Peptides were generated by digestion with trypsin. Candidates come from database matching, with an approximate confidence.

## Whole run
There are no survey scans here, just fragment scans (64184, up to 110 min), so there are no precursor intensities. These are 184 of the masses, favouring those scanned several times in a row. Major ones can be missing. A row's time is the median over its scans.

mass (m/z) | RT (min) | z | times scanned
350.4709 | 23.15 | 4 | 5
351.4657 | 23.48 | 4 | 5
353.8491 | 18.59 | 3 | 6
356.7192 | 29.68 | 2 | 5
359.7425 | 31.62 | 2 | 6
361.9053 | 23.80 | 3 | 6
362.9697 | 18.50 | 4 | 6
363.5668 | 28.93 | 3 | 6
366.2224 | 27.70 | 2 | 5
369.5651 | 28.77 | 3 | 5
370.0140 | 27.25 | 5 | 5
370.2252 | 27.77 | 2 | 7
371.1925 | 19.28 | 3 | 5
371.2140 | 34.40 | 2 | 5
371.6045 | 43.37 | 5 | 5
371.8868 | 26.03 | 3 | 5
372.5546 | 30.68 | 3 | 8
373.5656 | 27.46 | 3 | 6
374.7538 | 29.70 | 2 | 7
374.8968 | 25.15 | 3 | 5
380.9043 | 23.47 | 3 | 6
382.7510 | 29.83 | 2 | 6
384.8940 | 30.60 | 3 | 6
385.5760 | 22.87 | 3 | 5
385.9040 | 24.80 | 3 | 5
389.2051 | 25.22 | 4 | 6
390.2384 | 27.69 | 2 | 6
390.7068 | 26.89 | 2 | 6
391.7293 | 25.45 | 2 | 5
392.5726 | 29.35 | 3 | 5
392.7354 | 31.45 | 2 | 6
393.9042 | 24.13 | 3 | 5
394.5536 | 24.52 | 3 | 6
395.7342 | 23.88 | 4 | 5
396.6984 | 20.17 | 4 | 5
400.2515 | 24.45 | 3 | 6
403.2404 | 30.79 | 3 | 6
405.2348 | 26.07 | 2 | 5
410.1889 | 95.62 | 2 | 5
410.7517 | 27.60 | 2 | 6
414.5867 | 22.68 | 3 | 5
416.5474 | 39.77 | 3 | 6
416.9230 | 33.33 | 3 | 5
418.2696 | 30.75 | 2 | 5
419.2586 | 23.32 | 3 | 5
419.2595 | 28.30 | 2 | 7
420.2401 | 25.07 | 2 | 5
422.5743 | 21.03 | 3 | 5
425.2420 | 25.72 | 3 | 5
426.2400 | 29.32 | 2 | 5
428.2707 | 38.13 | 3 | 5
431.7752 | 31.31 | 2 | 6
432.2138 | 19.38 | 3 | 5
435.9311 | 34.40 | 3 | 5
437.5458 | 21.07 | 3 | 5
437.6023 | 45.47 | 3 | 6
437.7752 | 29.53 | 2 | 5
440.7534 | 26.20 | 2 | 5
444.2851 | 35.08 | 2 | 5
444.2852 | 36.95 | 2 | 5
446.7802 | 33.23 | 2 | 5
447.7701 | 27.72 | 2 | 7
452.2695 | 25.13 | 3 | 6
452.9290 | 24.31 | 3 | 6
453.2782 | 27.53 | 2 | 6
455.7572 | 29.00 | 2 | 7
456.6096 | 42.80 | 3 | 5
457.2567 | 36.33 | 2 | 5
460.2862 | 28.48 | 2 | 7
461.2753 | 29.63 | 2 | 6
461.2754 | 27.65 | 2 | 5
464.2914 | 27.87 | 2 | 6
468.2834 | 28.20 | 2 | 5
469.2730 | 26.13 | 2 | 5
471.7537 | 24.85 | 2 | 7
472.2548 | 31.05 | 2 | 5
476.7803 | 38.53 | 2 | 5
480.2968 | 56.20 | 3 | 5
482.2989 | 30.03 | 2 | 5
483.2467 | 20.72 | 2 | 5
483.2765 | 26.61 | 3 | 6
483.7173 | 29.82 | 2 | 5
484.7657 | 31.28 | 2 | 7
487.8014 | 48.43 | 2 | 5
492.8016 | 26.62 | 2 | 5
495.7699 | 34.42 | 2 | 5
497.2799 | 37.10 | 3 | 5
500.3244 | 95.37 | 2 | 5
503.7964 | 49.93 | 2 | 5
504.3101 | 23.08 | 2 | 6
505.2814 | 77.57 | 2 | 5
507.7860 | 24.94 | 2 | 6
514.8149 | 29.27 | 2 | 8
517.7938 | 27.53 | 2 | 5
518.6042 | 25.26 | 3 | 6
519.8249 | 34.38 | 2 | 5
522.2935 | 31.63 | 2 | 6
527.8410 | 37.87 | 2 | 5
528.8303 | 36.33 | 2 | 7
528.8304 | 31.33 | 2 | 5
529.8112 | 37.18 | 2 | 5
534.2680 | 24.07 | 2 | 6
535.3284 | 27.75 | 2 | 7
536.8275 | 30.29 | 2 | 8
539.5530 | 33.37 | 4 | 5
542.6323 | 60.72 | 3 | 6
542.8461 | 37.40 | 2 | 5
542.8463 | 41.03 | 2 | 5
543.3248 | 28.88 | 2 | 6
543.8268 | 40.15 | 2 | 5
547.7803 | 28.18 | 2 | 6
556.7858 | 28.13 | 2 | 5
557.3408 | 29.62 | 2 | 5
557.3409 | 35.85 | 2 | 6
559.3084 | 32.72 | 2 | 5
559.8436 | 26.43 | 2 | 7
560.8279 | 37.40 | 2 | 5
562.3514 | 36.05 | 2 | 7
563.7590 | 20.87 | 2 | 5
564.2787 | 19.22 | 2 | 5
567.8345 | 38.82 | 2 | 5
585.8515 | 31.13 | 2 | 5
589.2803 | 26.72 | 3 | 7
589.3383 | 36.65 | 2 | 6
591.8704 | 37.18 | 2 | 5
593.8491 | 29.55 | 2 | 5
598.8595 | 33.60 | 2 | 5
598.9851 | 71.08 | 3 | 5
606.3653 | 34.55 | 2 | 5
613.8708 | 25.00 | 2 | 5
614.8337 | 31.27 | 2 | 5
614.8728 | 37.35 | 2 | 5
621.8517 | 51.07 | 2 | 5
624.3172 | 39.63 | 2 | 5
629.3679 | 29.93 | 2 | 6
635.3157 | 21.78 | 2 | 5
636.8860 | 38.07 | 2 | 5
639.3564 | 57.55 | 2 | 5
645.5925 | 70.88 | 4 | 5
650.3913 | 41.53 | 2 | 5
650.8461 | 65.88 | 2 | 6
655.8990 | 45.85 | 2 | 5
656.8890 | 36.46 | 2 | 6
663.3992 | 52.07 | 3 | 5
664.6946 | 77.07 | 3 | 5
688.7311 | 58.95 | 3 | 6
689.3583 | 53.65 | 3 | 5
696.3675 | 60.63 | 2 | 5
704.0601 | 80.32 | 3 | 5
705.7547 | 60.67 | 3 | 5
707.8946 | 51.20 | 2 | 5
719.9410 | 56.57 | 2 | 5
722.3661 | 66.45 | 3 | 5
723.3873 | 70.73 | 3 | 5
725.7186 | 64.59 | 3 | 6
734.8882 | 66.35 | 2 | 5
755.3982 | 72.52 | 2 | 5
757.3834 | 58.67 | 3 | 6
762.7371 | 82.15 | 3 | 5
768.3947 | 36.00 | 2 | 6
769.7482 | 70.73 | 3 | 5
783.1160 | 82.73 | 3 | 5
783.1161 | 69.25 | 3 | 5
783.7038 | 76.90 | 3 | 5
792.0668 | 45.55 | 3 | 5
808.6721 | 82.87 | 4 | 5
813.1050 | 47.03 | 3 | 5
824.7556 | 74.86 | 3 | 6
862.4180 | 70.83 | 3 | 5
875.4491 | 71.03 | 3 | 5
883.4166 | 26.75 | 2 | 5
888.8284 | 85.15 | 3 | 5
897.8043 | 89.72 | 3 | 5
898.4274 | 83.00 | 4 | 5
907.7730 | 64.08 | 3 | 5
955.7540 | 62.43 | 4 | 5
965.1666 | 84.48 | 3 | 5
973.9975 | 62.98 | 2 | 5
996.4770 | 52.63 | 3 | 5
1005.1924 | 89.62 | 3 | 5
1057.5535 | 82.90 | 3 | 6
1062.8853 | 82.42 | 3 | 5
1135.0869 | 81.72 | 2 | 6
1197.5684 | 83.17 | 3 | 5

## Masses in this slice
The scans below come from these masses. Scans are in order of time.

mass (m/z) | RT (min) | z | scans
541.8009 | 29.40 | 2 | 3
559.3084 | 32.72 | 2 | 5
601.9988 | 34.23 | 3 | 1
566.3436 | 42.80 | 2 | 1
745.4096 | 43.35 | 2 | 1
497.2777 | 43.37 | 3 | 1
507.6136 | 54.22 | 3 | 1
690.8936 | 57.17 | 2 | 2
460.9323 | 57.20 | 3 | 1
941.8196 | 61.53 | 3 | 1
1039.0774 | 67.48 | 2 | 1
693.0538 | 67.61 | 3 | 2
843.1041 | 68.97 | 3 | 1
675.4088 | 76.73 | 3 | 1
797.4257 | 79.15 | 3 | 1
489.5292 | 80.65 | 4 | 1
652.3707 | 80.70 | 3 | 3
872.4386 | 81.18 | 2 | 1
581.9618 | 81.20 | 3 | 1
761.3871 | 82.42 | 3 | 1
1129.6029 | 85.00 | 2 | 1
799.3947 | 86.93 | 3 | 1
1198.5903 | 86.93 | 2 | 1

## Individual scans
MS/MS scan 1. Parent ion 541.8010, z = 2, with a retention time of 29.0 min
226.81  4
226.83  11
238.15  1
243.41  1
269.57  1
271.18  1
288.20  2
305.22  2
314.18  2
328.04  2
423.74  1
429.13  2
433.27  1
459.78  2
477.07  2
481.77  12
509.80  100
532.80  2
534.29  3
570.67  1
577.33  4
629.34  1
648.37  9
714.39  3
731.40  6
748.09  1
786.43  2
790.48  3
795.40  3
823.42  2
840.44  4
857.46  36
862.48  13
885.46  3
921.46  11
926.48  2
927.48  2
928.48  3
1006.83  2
Sequence: (tmtpro)-GASGAM(ox)IR - strong
What each peak is:
y2: 288.20
b2: 433.27
b4: 577.33
b5: 648.37
b6: 795.40
y2-NH3: 271.18
b6-CH4SO: 731.40
prec-CH4SO++: 509.80
prec-H2O++: 532.80
whole tag: 305.22

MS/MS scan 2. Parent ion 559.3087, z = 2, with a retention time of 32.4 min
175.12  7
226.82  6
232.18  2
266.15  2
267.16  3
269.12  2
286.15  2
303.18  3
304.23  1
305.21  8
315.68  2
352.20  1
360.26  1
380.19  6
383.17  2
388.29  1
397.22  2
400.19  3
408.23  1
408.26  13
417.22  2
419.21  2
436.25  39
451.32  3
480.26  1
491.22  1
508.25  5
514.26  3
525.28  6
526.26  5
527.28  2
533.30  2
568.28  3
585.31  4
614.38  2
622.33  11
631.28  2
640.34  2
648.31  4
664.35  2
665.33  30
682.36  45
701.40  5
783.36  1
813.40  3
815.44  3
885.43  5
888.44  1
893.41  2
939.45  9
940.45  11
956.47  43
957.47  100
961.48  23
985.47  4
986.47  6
Sequence: (tmtpro)-MPPANQR - very strong
What each peak is:
y1: 175.12
y2: 303.18
y3: 417.22
y5: 585.31
y6: 682.36
b1: 436.25
b2: 533.30
b4: 701.40
b5: 815.44
y2-NH3: 286.15
y3-NH3: 400.19
y5-NH3: 568.28
y6-NH3: 665.33
a1: 408.26
internal PPA: 266.15
internal PPAN: 380.19
internal PPANQ: 508.25
whole tag: 305.21

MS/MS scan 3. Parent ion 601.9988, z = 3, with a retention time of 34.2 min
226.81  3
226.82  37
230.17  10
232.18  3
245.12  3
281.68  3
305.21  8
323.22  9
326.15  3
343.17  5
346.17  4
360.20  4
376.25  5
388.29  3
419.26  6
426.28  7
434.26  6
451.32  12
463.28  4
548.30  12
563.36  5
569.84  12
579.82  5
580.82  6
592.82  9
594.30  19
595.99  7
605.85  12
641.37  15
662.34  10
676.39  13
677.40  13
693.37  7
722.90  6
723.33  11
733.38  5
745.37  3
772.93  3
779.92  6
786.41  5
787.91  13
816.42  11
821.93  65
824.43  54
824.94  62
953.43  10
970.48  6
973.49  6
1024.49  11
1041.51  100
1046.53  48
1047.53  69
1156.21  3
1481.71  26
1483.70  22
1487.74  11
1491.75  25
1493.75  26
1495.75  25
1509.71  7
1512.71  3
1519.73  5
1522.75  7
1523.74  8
Sequence: (tmtpro)-NK(tmtpro)TEEAYNAR - strong
What each peak is:
y3: 360.20
y5: 594.30
y6: 723.33
y8: 953.43
y9++: 693.37
b1: 419.26
b2++: 426.28
b5++: 605.85
b6++: 641.37
b7++: 722.90
b8++: 779.92
y3-NH3: 343.17
prec-H2O+++: 595.99
whole tag: 305.21

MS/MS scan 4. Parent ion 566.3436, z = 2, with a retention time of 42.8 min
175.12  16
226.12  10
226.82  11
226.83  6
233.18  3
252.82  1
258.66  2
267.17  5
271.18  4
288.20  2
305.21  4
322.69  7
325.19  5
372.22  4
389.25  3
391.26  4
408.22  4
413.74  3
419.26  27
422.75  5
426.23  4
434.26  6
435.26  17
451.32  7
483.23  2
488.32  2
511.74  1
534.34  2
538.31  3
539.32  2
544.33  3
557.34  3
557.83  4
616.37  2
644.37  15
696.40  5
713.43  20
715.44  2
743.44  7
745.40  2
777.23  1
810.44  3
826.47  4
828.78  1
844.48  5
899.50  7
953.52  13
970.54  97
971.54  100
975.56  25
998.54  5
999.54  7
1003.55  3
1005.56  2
Sequence: (tmtpro)-NPQVTLR - very strong
What each peak is:
y1: 175.12
y2: 288.20
y3: 389.25
y4: 488.32
y5: 616.37
y6: 713.43
b1: 419.26
b3: 644.37
b4: 743.44
b5: 844.48
y2-NH3: 271.18
y3-NH3: 372.22
y6-NH3: 696.40
b5-H2O: 826.47
a1: 391.26
a4: 715.44
prec-H2O++: 557.34
prec-NH3++: 557.83
internal PQV: 325.19
internal PQVT: 426.23
internal PQVTL: 539.32
whole tag: 305.21

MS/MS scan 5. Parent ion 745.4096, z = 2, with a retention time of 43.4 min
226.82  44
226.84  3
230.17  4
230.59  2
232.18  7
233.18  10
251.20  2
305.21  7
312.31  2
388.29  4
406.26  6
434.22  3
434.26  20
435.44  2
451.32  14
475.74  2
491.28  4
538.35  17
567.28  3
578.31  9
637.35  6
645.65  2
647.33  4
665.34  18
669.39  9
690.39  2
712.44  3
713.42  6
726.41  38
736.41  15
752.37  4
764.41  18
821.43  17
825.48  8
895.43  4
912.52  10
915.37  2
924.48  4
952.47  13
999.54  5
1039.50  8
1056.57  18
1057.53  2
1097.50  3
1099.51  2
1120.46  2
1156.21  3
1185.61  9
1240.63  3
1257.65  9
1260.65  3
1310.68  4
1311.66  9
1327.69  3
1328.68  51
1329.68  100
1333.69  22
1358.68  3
Sequence: (tmtpro)-EGSSVGMSK(tmtpro) - very strong
What each peak is:
y1: 451.32
y2: 538.35
y3: 669.39
y4: 726.41
y5: 825.48
y6: 912.52
y7: 999.54
y8: 1056.57
b1: 434.26
b2: 491.28
b3: 578.31
b4: 665.34
b5: 764.41
b6: 821.43
b7: 952.47
b8: 1039.50
b4-H2O: 647.33
a1: 406.26
a4: 637.35
a7: 924.48
prec-H2O++: 736.41
whole tag: 305.21

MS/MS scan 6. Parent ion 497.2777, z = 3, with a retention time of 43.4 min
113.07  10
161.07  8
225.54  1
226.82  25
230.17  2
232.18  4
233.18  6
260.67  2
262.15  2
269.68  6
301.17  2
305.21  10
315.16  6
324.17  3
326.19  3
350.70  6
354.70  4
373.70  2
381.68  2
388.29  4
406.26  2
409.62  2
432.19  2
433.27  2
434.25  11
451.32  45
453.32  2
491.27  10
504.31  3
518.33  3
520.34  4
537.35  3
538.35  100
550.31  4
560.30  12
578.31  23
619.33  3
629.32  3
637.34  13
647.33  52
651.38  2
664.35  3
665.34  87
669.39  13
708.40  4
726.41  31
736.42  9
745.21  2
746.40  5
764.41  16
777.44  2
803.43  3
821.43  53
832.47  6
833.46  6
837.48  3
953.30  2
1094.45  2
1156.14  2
Same neutral mass as scan 5, in a different charge state and at about the same time. The peaks in common include that scan's b3, b4, b5, b6, y1, y2, y3 and y4.
Sequence: (tmtpro)-EGSSVGMSK(tmtpro) - very strong
What each peak is:
y1: 451.32
y2: 538.35
y2++: 269.68
y3: 669.39
y4: 726.41
b1: 434.25
b2: 491.27
b3: 578.31
b4: 665.34
b5: 764.41
b6: 821.43
y2-H2O: 520.34
y2-H2O++: 260.67
y3-H2O: 651.38
y3-H2O++: 326.19
y4-H2O: 708.40
y4-H2O++: 354.70
b3-H2O: 560.30
b4-H2O: 647.33
b5-H2O: 746.40
a1: 406.26
a3: 550.31
a4: 637.34
a5: 736.42
whole tag: 305.21

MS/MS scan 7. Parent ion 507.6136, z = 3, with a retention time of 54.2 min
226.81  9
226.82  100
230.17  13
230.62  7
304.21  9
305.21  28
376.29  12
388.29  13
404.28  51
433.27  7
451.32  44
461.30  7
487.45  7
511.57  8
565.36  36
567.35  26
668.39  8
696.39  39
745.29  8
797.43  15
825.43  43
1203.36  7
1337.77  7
Sequence: (tmtpro)-VYEEMNK(tmtpro) - very strong
What each peak is:
y1: 451.32
y2: 565.36
b1: 404.28
b2: 567.35
b3: 696.39
b4: 825.43
a1: 376.29
a3: 668.39
a4: 797.43
whole tag: 305.21

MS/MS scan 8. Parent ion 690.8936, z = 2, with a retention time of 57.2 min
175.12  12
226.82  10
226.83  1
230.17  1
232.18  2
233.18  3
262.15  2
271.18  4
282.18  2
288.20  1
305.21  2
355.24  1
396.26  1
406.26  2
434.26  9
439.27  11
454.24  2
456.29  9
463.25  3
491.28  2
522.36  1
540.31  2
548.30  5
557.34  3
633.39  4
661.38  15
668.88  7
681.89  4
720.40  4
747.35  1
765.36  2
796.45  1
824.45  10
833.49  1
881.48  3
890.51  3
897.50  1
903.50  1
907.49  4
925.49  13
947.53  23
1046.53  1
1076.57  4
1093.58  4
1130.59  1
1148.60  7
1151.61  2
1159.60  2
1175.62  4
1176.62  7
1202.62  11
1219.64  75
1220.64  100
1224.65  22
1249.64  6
Sequence: (tmtpro)-EGGIYTPALR - very strong
What each peak is:
y1: 175.12
y2: 288.20
y4: 456.29
y5: 557.34
y6: 720.40
y7: 833.49
y8: 890.51
y9: 947.53
b1: 434.26
b2: 491.28
b3: 548.30
b4: 661.38
b5: 824.45
b6: 925.49
b8: 1093.58
y2-NH3: 271.18
y4-NH3: 439.27
y5-NH3: 540.31
b6-H2O: 907.49
a1: 406.26
a4: 633.39
a5: 796.45
a6: 897.50
prec-H2O++: 681.89
internal PAL: 282.18
whole tag: 305.21

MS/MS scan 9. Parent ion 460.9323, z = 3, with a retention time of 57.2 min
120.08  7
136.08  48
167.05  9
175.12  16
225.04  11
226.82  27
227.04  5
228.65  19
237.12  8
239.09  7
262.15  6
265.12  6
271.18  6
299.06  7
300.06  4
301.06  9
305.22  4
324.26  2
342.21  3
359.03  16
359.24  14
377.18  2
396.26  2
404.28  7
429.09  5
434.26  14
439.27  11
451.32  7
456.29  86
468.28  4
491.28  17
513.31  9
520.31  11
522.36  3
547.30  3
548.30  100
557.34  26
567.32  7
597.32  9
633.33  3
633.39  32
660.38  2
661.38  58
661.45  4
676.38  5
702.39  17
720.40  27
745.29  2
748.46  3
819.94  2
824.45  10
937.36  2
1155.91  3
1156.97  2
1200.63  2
Same neutral mass as scan 8, in a different charge state and at about the same time. The peaks in common include scan 8's b2, b3, b4, b5, y1, y4, y5 and y6.
Sequence: (tmtpro)-EGGIYTPALR - very strong
What each peak is:
y1: 175.12
y3: 359.24
y4: 456.29
y4++: 228.65
y5: 557.34
y6: 720.40
b1: 434.26
b2: 491.28
b3: 548.30
b4: 661.38
b5: 824.45
y2-NH3: 271.18
y3-NH3: 342.21
y4-NH3: 439.27
y6-H2O: 702.39
a3: 520.31
a4: 633.39
internal YT-CO: 237.12
internal YT: 265.12
imm. Y: 136.08
whole tag: 305.22

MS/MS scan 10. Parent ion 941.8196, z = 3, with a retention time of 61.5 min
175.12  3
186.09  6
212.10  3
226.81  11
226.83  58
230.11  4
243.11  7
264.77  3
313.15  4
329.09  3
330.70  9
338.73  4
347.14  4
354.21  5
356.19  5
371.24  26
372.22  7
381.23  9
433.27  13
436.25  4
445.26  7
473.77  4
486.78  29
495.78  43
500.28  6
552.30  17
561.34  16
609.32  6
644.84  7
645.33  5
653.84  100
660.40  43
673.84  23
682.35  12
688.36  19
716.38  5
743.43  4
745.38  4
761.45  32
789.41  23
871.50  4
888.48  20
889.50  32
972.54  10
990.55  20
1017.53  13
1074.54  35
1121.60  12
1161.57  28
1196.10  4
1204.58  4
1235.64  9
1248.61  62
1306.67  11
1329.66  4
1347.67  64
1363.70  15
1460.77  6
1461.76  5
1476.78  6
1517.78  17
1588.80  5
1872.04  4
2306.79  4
Sequence: (tmtpro)-QQVTQTMNAGIVSSGEVTSTEPVR - very strong
What each peak is:
y1: 175.12
y3: 371.24
y4: 500.28
y6: 688.36
y7: 789.41
y8: 888.48
y9: 1017.53
y10: 1074.54
y11: 1161.57
y12: 1248.61
y13: 1347.67
y14: 1460.77
y15: 1517.78
y16: 1588.80
y23++: 1196.10
b1: 433.27
b2: 561.34
b3: 660.40
b4: 761.45
b5: 889.50
b6: 990.55
b7: 1121.60
b8: 1235.64
b9: 1306.67
b10: 1363.70
b11: 1476.78
y3-NH3: 354.21
y13-H2O: 1329.66
b4-H2O: 743.43
b5-H2O: 871.50
b6-H2O: 972.54
internal NA: 186.09
internal TQ-H2O: 212.10
internal TQ: 230.11
internal NAG: 243.11
internal TMN: 347.14
internal NAGI: 356.19

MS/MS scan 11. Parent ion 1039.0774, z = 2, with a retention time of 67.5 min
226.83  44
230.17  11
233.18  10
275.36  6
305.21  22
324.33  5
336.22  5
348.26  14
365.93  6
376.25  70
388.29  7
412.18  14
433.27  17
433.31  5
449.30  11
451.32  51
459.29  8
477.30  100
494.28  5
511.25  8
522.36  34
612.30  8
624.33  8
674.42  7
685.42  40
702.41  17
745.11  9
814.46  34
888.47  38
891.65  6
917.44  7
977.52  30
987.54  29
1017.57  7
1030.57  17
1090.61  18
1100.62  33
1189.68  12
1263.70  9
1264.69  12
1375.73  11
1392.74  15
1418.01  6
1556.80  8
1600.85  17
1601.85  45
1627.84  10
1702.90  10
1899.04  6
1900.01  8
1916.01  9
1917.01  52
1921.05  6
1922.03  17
Sequence: (tmtpro)-ATPQGEVLYEYAK(tmtpro) - very strong
What each peak is:
y1: 451.32
y2: 522.36
y3: 685.42
y4: 814.46
y5: 977.52
y6: 1090.61
y7: 1189.68
y9: 1375.73
y11: 1600.85
b1: 376.25
b2: 477.30
b4: 702.41
b6: 888.47
b7: 987.54
b8: 1100.62
b9: 1263.70
b10: 1392.74
y1-H2O: 433.31
b2-H2O: 459.29
a1: 348.26
a2: 449.30
a4: 674.42
prec-NH3++: 1030.57
internal PQGE: 412.18
internal PQGEV: 511.25
internal PQGEVL: 624.33
whole tag: 305.21
b9 M+1: 1264.69

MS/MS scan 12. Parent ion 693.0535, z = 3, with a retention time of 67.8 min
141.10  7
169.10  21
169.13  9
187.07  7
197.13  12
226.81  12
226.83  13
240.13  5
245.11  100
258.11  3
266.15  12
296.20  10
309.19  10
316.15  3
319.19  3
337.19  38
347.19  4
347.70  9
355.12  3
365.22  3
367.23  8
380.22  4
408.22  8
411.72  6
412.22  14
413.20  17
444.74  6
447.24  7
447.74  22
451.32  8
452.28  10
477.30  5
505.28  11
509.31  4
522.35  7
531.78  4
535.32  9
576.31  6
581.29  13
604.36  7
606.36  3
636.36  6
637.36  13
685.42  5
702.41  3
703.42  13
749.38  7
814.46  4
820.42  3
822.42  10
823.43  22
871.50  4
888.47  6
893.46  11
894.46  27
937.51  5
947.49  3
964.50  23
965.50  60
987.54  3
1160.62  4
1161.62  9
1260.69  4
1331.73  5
Same neutral mass as scan 11, at another charge and at about the same time. The peaks in common include scan 11's b2, b4, b6, b7, y1, y2, y3 and y4.
Sequence: (tmtpro)-ATPQGEVLYEYAK(tmtpro) - strong
What each peak is:
y1: 451.32
y2: 522.35
y3: 685.42
y4: 814.46
b2: 477.30
b4: 702.41
b6: 888.47
b7: 987.54

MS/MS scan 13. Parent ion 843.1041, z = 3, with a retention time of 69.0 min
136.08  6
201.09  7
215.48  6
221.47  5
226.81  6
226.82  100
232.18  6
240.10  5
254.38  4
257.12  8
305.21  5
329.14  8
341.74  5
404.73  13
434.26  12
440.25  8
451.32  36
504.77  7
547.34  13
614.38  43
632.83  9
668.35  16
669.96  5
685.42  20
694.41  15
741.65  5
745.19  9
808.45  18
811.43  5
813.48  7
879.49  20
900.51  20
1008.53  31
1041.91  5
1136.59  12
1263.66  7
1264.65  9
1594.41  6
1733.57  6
Sequence: (tmtpro)-ELFNAEQQAEYSQAYK(tmtpro) - very strong
What each peak is:
y1: 451.32
y2: 614.38
y3: 685.42
y4: 813.48
y5: 900.51
y8: 1263.66
b1: 434.26
b2: 547.34
b3: 694.41
b4: 808.45
b5: 879.49
b6: 1008.53
b7: 1136.59
b8: 1264.65
internal AE: 201.09
internal QQ: 257.12
internal AEQ: 329.14
imm. Y: 136.08
whole tag: 305.21

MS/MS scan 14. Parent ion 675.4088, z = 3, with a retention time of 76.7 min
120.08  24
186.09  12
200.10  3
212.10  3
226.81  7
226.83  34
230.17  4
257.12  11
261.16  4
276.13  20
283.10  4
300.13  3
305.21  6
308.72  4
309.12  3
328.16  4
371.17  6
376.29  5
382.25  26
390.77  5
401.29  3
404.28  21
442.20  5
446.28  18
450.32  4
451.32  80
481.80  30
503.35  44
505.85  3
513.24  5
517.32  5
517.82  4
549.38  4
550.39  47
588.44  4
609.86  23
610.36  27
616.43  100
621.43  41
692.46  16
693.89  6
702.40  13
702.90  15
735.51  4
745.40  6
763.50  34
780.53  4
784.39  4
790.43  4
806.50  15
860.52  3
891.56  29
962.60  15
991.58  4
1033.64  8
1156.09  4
Sequence: (tmtpro)-VVLFQAANANAAVK(tmtpro) - very strong
What each peak is:
y1: 451.32
y2: 550.39
y3: 621.43
y4: 692.46
y5: 806.50
y7: 991.58
b1: 404.28
b2: 503.35
b3: 616.43
b4: 763.50
b5: 891.56
b6: 962.60
b7: 1033.64
a1: 376.29
a3: 588.44
a4: 735.51
internal AN: 186.09
internal QA: 200.10
internal AAN: 257.12
internal LF: 261.16
internal FQ: 276.13
internal NAN: 300.13
internal AANA: 328.16
internal ANAN: 371.17
imm. F: 120.08
whole tag: 305.21

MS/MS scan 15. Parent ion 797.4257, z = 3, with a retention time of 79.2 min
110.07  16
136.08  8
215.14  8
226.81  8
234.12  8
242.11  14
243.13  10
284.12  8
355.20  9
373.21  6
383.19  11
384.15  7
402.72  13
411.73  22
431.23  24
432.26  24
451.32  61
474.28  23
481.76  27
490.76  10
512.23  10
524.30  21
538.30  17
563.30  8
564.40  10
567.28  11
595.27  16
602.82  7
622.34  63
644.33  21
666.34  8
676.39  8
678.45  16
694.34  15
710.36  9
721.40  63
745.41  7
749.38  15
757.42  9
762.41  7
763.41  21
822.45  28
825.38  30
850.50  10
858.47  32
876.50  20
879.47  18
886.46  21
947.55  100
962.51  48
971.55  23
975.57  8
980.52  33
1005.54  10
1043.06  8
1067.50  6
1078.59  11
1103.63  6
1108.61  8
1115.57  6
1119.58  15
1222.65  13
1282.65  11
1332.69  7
Sequence: (tmtpro)-EEISLENYHLTLPDGSLR - very strong
What each peak is:
y4: 432.26
y6: 644.33
y7: 757.42
y8: 858.47
y9: 971.55
y10: 1108.61
b2: 563.30
b3: 676.39
b4: 763.41
b5: 876.50
b6: 1005.54
b7: 1119.58
b8: 1282.65
b9++: 710.36
b4-H2O: 745.41
internal LPDG: 383.19
imm. H: 110.07
imm. Y: 136.08

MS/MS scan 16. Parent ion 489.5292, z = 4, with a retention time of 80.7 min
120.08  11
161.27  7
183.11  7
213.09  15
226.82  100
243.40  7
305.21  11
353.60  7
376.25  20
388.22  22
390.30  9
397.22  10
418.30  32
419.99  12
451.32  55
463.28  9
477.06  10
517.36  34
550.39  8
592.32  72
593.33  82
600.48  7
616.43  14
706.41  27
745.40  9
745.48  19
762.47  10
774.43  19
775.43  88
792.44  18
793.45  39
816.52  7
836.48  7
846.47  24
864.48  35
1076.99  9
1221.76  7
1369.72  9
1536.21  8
Sequence: (tmtpro)-IVVEAFDDPDVK(tmtpro) - very strong
What each peak is:
y1: 451.32
y2: 550.39
y4: 762.47
b1: 418.30
b2: 517.36
b3: 616.43
b4: 745.48
b5: 816.52
a1: 390.30
imm. F: 120.08
whole tag: 305.21

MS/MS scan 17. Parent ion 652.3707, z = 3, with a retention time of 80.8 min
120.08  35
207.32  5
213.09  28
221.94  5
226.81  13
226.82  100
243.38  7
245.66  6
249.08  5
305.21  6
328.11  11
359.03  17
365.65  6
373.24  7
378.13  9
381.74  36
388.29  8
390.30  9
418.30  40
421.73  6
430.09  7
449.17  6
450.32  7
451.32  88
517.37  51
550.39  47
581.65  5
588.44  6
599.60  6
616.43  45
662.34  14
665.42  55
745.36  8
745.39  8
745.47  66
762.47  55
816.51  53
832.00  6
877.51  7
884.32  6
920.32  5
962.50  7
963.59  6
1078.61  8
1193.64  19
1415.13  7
The same neutral mass as scan 16, at another charge and at about the same time. The peaks in common include scan 16's b1, b2, b3, b4, b5, y1, y2 and y4.
Sequence: (tmtpro)-IVVEAFDDPDVK(tmtpro) - very strong
What each peak is:
y1: 451.32
y2: 550.39
y3: 665.42
y4: 762.47
y4++: 381.74
b1: 418.30
b2: 517.37
b3: 616.43
b4: 745.47
b5: 816.51
b6: 963.59
b7: 1078.61
b8: 1193.64
a1: 390.30
a3: 588.44
internal DP: 213.09
internal DDP: 328.11
internal FDD: 378.13
internal AFDD: 449.17
imm. F: 120.08
whole tag: 305.21

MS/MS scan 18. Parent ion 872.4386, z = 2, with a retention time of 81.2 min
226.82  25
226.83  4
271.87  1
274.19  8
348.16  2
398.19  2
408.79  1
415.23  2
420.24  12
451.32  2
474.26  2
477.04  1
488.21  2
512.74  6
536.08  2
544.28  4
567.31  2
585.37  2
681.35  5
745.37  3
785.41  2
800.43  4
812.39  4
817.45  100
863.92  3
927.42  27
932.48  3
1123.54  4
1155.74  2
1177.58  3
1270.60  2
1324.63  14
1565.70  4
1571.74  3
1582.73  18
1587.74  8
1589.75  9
Sequence: (tmtpro)-DFNMDPVFAEVR - very strong
What each peak is:
y2: 274.19
y4: 474.26
y7: 817.45
y8: 932.48
y10: 1177.58
y11: 1324.63
b1: 420.24
b2: 567.31
b3: 681.35
b4: 812.39
b5: 927.42
b7: 1123.54
b8: 1270.60
y7-NH3: 800.43
prec-NH3++: 863.92
internal FAE: 348.16
internal PVFA: 415.23
internal PVFAE: 544.28

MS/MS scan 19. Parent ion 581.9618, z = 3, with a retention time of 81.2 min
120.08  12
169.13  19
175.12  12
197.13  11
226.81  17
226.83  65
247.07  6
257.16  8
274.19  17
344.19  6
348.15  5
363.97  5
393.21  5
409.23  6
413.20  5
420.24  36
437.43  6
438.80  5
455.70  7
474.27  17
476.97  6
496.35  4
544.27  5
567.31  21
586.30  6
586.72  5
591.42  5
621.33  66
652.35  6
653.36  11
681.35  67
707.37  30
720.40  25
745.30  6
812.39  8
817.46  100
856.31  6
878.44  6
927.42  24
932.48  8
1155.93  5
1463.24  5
Same neutral mass as scan 18, at another charge and at about the same time. Recurring here: that scan's b2, b3, b4, b5, y2, y4, y7 and y8.
Sequence: (tmtpro)-DFNMDPVFAEVR - very strong
What each peak is:
y1: 175.12
y2: 274.19
y4: 474.27
y5: 621.33
y6: 720.40
y7: 817.46
y7++: 409.23
y8: 932.48
b1: 420.24
b2: 567.31
b3: 681.35
b4: 812.39
b5: 927.42
y2-NH3: 257.16
a3: 653.36
internal PV-CO: 169.13
internal PV: 197.13
internal MD: 247.07
internal PVF: 344.19
internal FAE: 348.15
imm. F: 120.08

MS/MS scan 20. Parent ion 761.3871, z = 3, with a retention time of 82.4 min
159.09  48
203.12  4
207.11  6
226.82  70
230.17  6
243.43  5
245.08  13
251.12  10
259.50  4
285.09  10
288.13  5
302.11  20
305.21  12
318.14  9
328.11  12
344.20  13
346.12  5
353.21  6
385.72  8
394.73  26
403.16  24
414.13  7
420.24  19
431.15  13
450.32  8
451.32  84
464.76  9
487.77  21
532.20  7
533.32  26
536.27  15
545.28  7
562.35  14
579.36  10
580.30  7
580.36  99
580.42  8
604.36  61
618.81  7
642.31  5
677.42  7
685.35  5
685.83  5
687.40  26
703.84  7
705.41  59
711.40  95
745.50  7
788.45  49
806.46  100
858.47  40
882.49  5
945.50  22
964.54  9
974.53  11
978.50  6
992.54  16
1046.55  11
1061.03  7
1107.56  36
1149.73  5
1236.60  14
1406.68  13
Sequence: (tmtpro)-DLATTWDETSFMEK(tmtpro) - very strong
What each peak is:
y1: 451.32
y2: 580.36
y3: 711.40
y4: 858.47
y5: 945.50
y6: 1046.55
b1: 420.24
b2: 533.32
b3: 604.36
b4: 705.41
b5: 806.46
b6: 992.54
b7: 1107.56
b8: 1236.60
y2-H2O: 562.35
b4-H2O: 687.40
b5-H2O: 788.45
b6-H2O: 974.53
b10-H2O: 1406.68
a4: 677.42
a6: 964.54
internal DE: 245.08
internal TW: 288.13
internal WD: 302.11
internal DET-H2O: 328.11
internal DET: 346.12
internal TWD: 403.16
internal WDE: 431.15
internal TWDE: 532.20
imm. W: 159.09
whole tag: 305.21

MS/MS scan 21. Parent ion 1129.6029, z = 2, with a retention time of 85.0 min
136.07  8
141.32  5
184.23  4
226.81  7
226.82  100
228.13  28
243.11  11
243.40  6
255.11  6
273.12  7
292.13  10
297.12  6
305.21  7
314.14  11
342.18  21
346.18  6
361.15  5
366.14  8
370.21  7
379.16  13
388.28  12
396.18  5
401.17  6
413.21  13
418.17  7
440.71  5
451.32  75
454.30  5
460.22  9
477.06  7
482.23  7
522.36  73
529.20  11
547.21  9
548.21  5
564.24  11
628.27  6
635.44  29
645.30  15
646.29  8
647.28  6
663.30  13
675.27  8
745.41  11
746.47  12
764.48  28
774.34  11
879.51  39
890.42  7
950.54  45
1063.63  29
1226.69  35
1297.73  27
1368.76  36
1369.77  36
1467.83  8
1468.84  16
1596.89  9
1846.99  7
Sequence: VQNASYQVAAYLADEIAK(tmtpro) - very strong
What each peak is:
y1: 451.32
y2: 522.36
y3: 635.44
y4: 764.48
y5: 879.51
y6: 950.54
y7: 1063.63
y8: 1226.69
y9: 1297.73
y10: 1368.76
y11: 1467.83
b2: 228.13
b3: 342.18
b4: 413.21
b6: 663.30
b8: 890.42
y4-H2O: 746.47
b4-NH3: 396.18
b5-H2O: 482.23
b6-H2O: 645.30
b6-NH3: 646.29
b7-NH3: 774.34
internal QN: 243.11
internal NAS-H2O: 255.11
internal NAS: 273.12
internal YQ: 292.13
internal QNA: 314.14
internal SYQ-H2O: 361.15
internal QVAA: 370.21
internal SYQ: 379.16
imm. Y: 136.07
whole tag: 305.21
y10 M+1: 1369.77

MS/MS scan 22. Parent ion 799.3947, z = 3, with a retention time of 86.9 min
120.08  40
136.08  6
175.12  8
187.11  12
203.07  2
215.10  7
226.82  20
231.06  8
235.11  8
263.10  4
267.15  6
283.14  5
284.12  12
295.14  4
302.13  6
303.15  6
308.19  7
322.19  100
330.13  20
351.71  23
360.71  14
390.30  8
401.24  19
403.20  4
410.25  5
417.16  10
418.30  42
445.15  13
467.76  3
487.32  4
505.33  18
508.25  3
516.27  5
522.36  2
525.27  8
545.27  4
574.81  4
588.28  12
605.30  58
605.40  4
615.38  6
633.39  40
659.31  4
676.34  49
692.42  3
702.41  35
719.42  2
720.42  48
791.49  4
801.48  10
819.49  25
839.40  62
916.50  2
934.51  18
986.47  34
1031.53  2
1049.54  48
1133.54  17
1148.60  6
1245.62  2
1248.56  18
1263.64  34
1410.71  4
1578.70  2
Sequence: (tmtpro)-ISQSVDDVDFFYAPADFR - very strong
What each peak is:
y1: 175.12
y2: 322.19
y4: 508.25
y5: 605.30
y5++: 303.15
y6: 676.34
y7: 839.40
y8: 986.47
y9: 1133.54
y10: 1248.56
b1: 418.30
b2: 505.33
b3: 633.39
b4: 720.42
b5: 819.49
b6: 934.51
b7: 1049.54
b8: 1148.60
b9: 1263.64
b10: 1410.71
y5-NH3: 588.28
y6-NH3: 659.31
b2-H2O: 487.32
b3-H2O: 615.38
b4-H2O: 702.41
b5-H2O: 801.48
b6-H2O: 916.50
b7-H2O: 1031.53
b9-H2O: 1245.62
a1: 390.30
a3: 605.40
a4: 692.42
a5: 791.49
internal SV: 187.11
internal DD-CO: 203.07
internal VD: 215.10
internal DD: 231.06
internal YA: 235.11
internal DF: 263.10
internal FF-CO: 267.15
internal PAD: 284.12
internal FF: 295.14
internal SVD: 302.13
internal VDD: 330.13
internal YAPA: 403.20
internal SVDD: 417.16
internal DDVD: 445.15
imm. F: 120.08
imm. Y: 136.08

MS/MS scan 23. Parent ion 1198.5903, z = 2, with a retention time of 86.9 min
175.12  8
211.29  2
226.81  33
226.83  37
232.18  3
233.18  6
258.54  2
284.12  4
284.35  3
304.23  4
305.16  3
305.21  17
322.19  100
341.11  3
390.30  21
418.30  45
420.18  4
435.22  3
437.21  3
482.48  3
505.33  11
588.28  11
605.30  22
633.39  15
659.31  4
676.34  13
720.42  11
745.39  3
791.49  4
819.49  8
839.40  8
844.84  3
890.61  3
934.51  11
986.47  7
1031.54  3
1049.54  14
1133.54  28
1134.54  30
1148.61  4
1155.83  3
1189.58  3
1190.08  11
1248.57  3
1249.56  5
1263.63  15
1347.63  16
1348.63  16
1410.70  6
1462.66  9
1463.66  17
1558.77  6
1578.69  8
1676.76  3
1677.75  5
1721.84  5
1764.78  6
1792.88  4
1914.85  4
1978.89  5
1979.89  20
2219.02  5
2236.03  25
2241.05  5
The same neutral mass as scan 22, in a different charge state and at about the same time. Shared peaks include scan 22's y1, y2, y5, y6, y7, y8, y9 and y10.
Sequence: (tmtpro)-ISQSVDDVDFFYAPADFR - very strong
What each peak is:
y1: 175.12
y2: 322.19
y3: 437.21
y5: 605.30
y6: 676.34
y7: 839.40
y8: 986.47
y9: 1133.54
y10: 1248.57
y11: 1347.63
y12: 1462.66
y14: 1676.76
y17: 1978.89
b1: 418.30
b2: 505.33
b3: 633.39
b4: 720.42
b5: 819.49
b6: 934.51
b7: 1049.54
b8: 1148.61
b9: 1263.63
b10: 1410.70
y2-NH3: 305.16
y3-NH3: 420.18
y5-NH3: 588.28
y6-NH3: 659.31
a1: 390.30
a5: 791.49
prec-H2O++: 1189.58
prec-NH3++: 1190.08
internal PAD: 284.12
whole tag: 305.21
y9 M+1: 1134.54
y11 M+1: 1348.63

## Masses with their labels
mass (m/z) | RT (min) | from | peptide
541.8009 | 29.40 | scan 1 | (tmtpro)-GASGAM(ox)IR
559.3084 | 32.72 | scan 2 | (tmtpro)-MPPANQR
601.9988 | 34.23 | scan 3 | (tmtpro)-NK(tmtpro)TEEAYNAR
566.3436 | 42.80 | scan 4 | (tmtpro)-NPQVTLR
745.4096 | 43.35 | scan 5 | (tmtpro)-EGSSVGMSK(tmtpro)
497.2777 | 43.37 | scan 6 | (tmtpro)-EGSSVGMSK(tmtpro)
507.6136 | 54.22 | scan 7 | (tmtpro)-VYEEMNK(tmtpro)
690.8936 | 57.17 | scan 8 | (tmtpro)-EGGIYTPALR
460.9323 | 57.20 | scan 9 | (tmtpro)-EGGIYTPALR
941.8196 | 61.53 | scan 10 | (tmtpro)-QQVTQTMNAGIVSSGEVTSTEPVR
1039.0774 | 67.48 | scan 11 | (tmtpro)-ATPQGEVLYEYAK(tmtpro)
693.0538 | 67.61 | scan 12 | (tmtpro)-ATPQGEVLYEYAK(tmtpro)
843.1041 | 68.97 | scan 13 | (tmtpro)-ELFNAEQQAEYSQAYK(tmtpro)
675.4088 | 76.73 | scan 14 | (tmtpro)-VVLFQAANANAAVK(tmtpro)
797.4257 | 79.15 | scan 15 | (tmtpro)-EEISLENYHLTLPDGSLR
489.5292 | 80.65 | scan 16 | (tmtpro)-IVVEAFDDPDVK(tmtpro)
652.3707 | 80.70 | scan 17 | (tmtpro)-IVVEAFDDPDVK(tmtpro)
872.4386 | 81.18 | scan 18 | (tmtpro)-DFNMDPVFAEVR
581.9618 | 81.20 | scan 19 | (tmtpro)-DFNMDPVFAEVR
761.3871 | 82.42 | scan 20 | (tmtpro)-DLATTWDETSFMEK(tmtpro)
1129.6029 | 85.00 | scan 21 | VQNASYQVAAYLADEIAK(tmtpro)
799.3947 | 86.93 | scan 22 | (tmtpro)-ISQSVDDVDFFYAPADFR
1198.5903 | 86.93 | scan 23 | (tmtpro)-ISQSVDDVDFFYAPADFR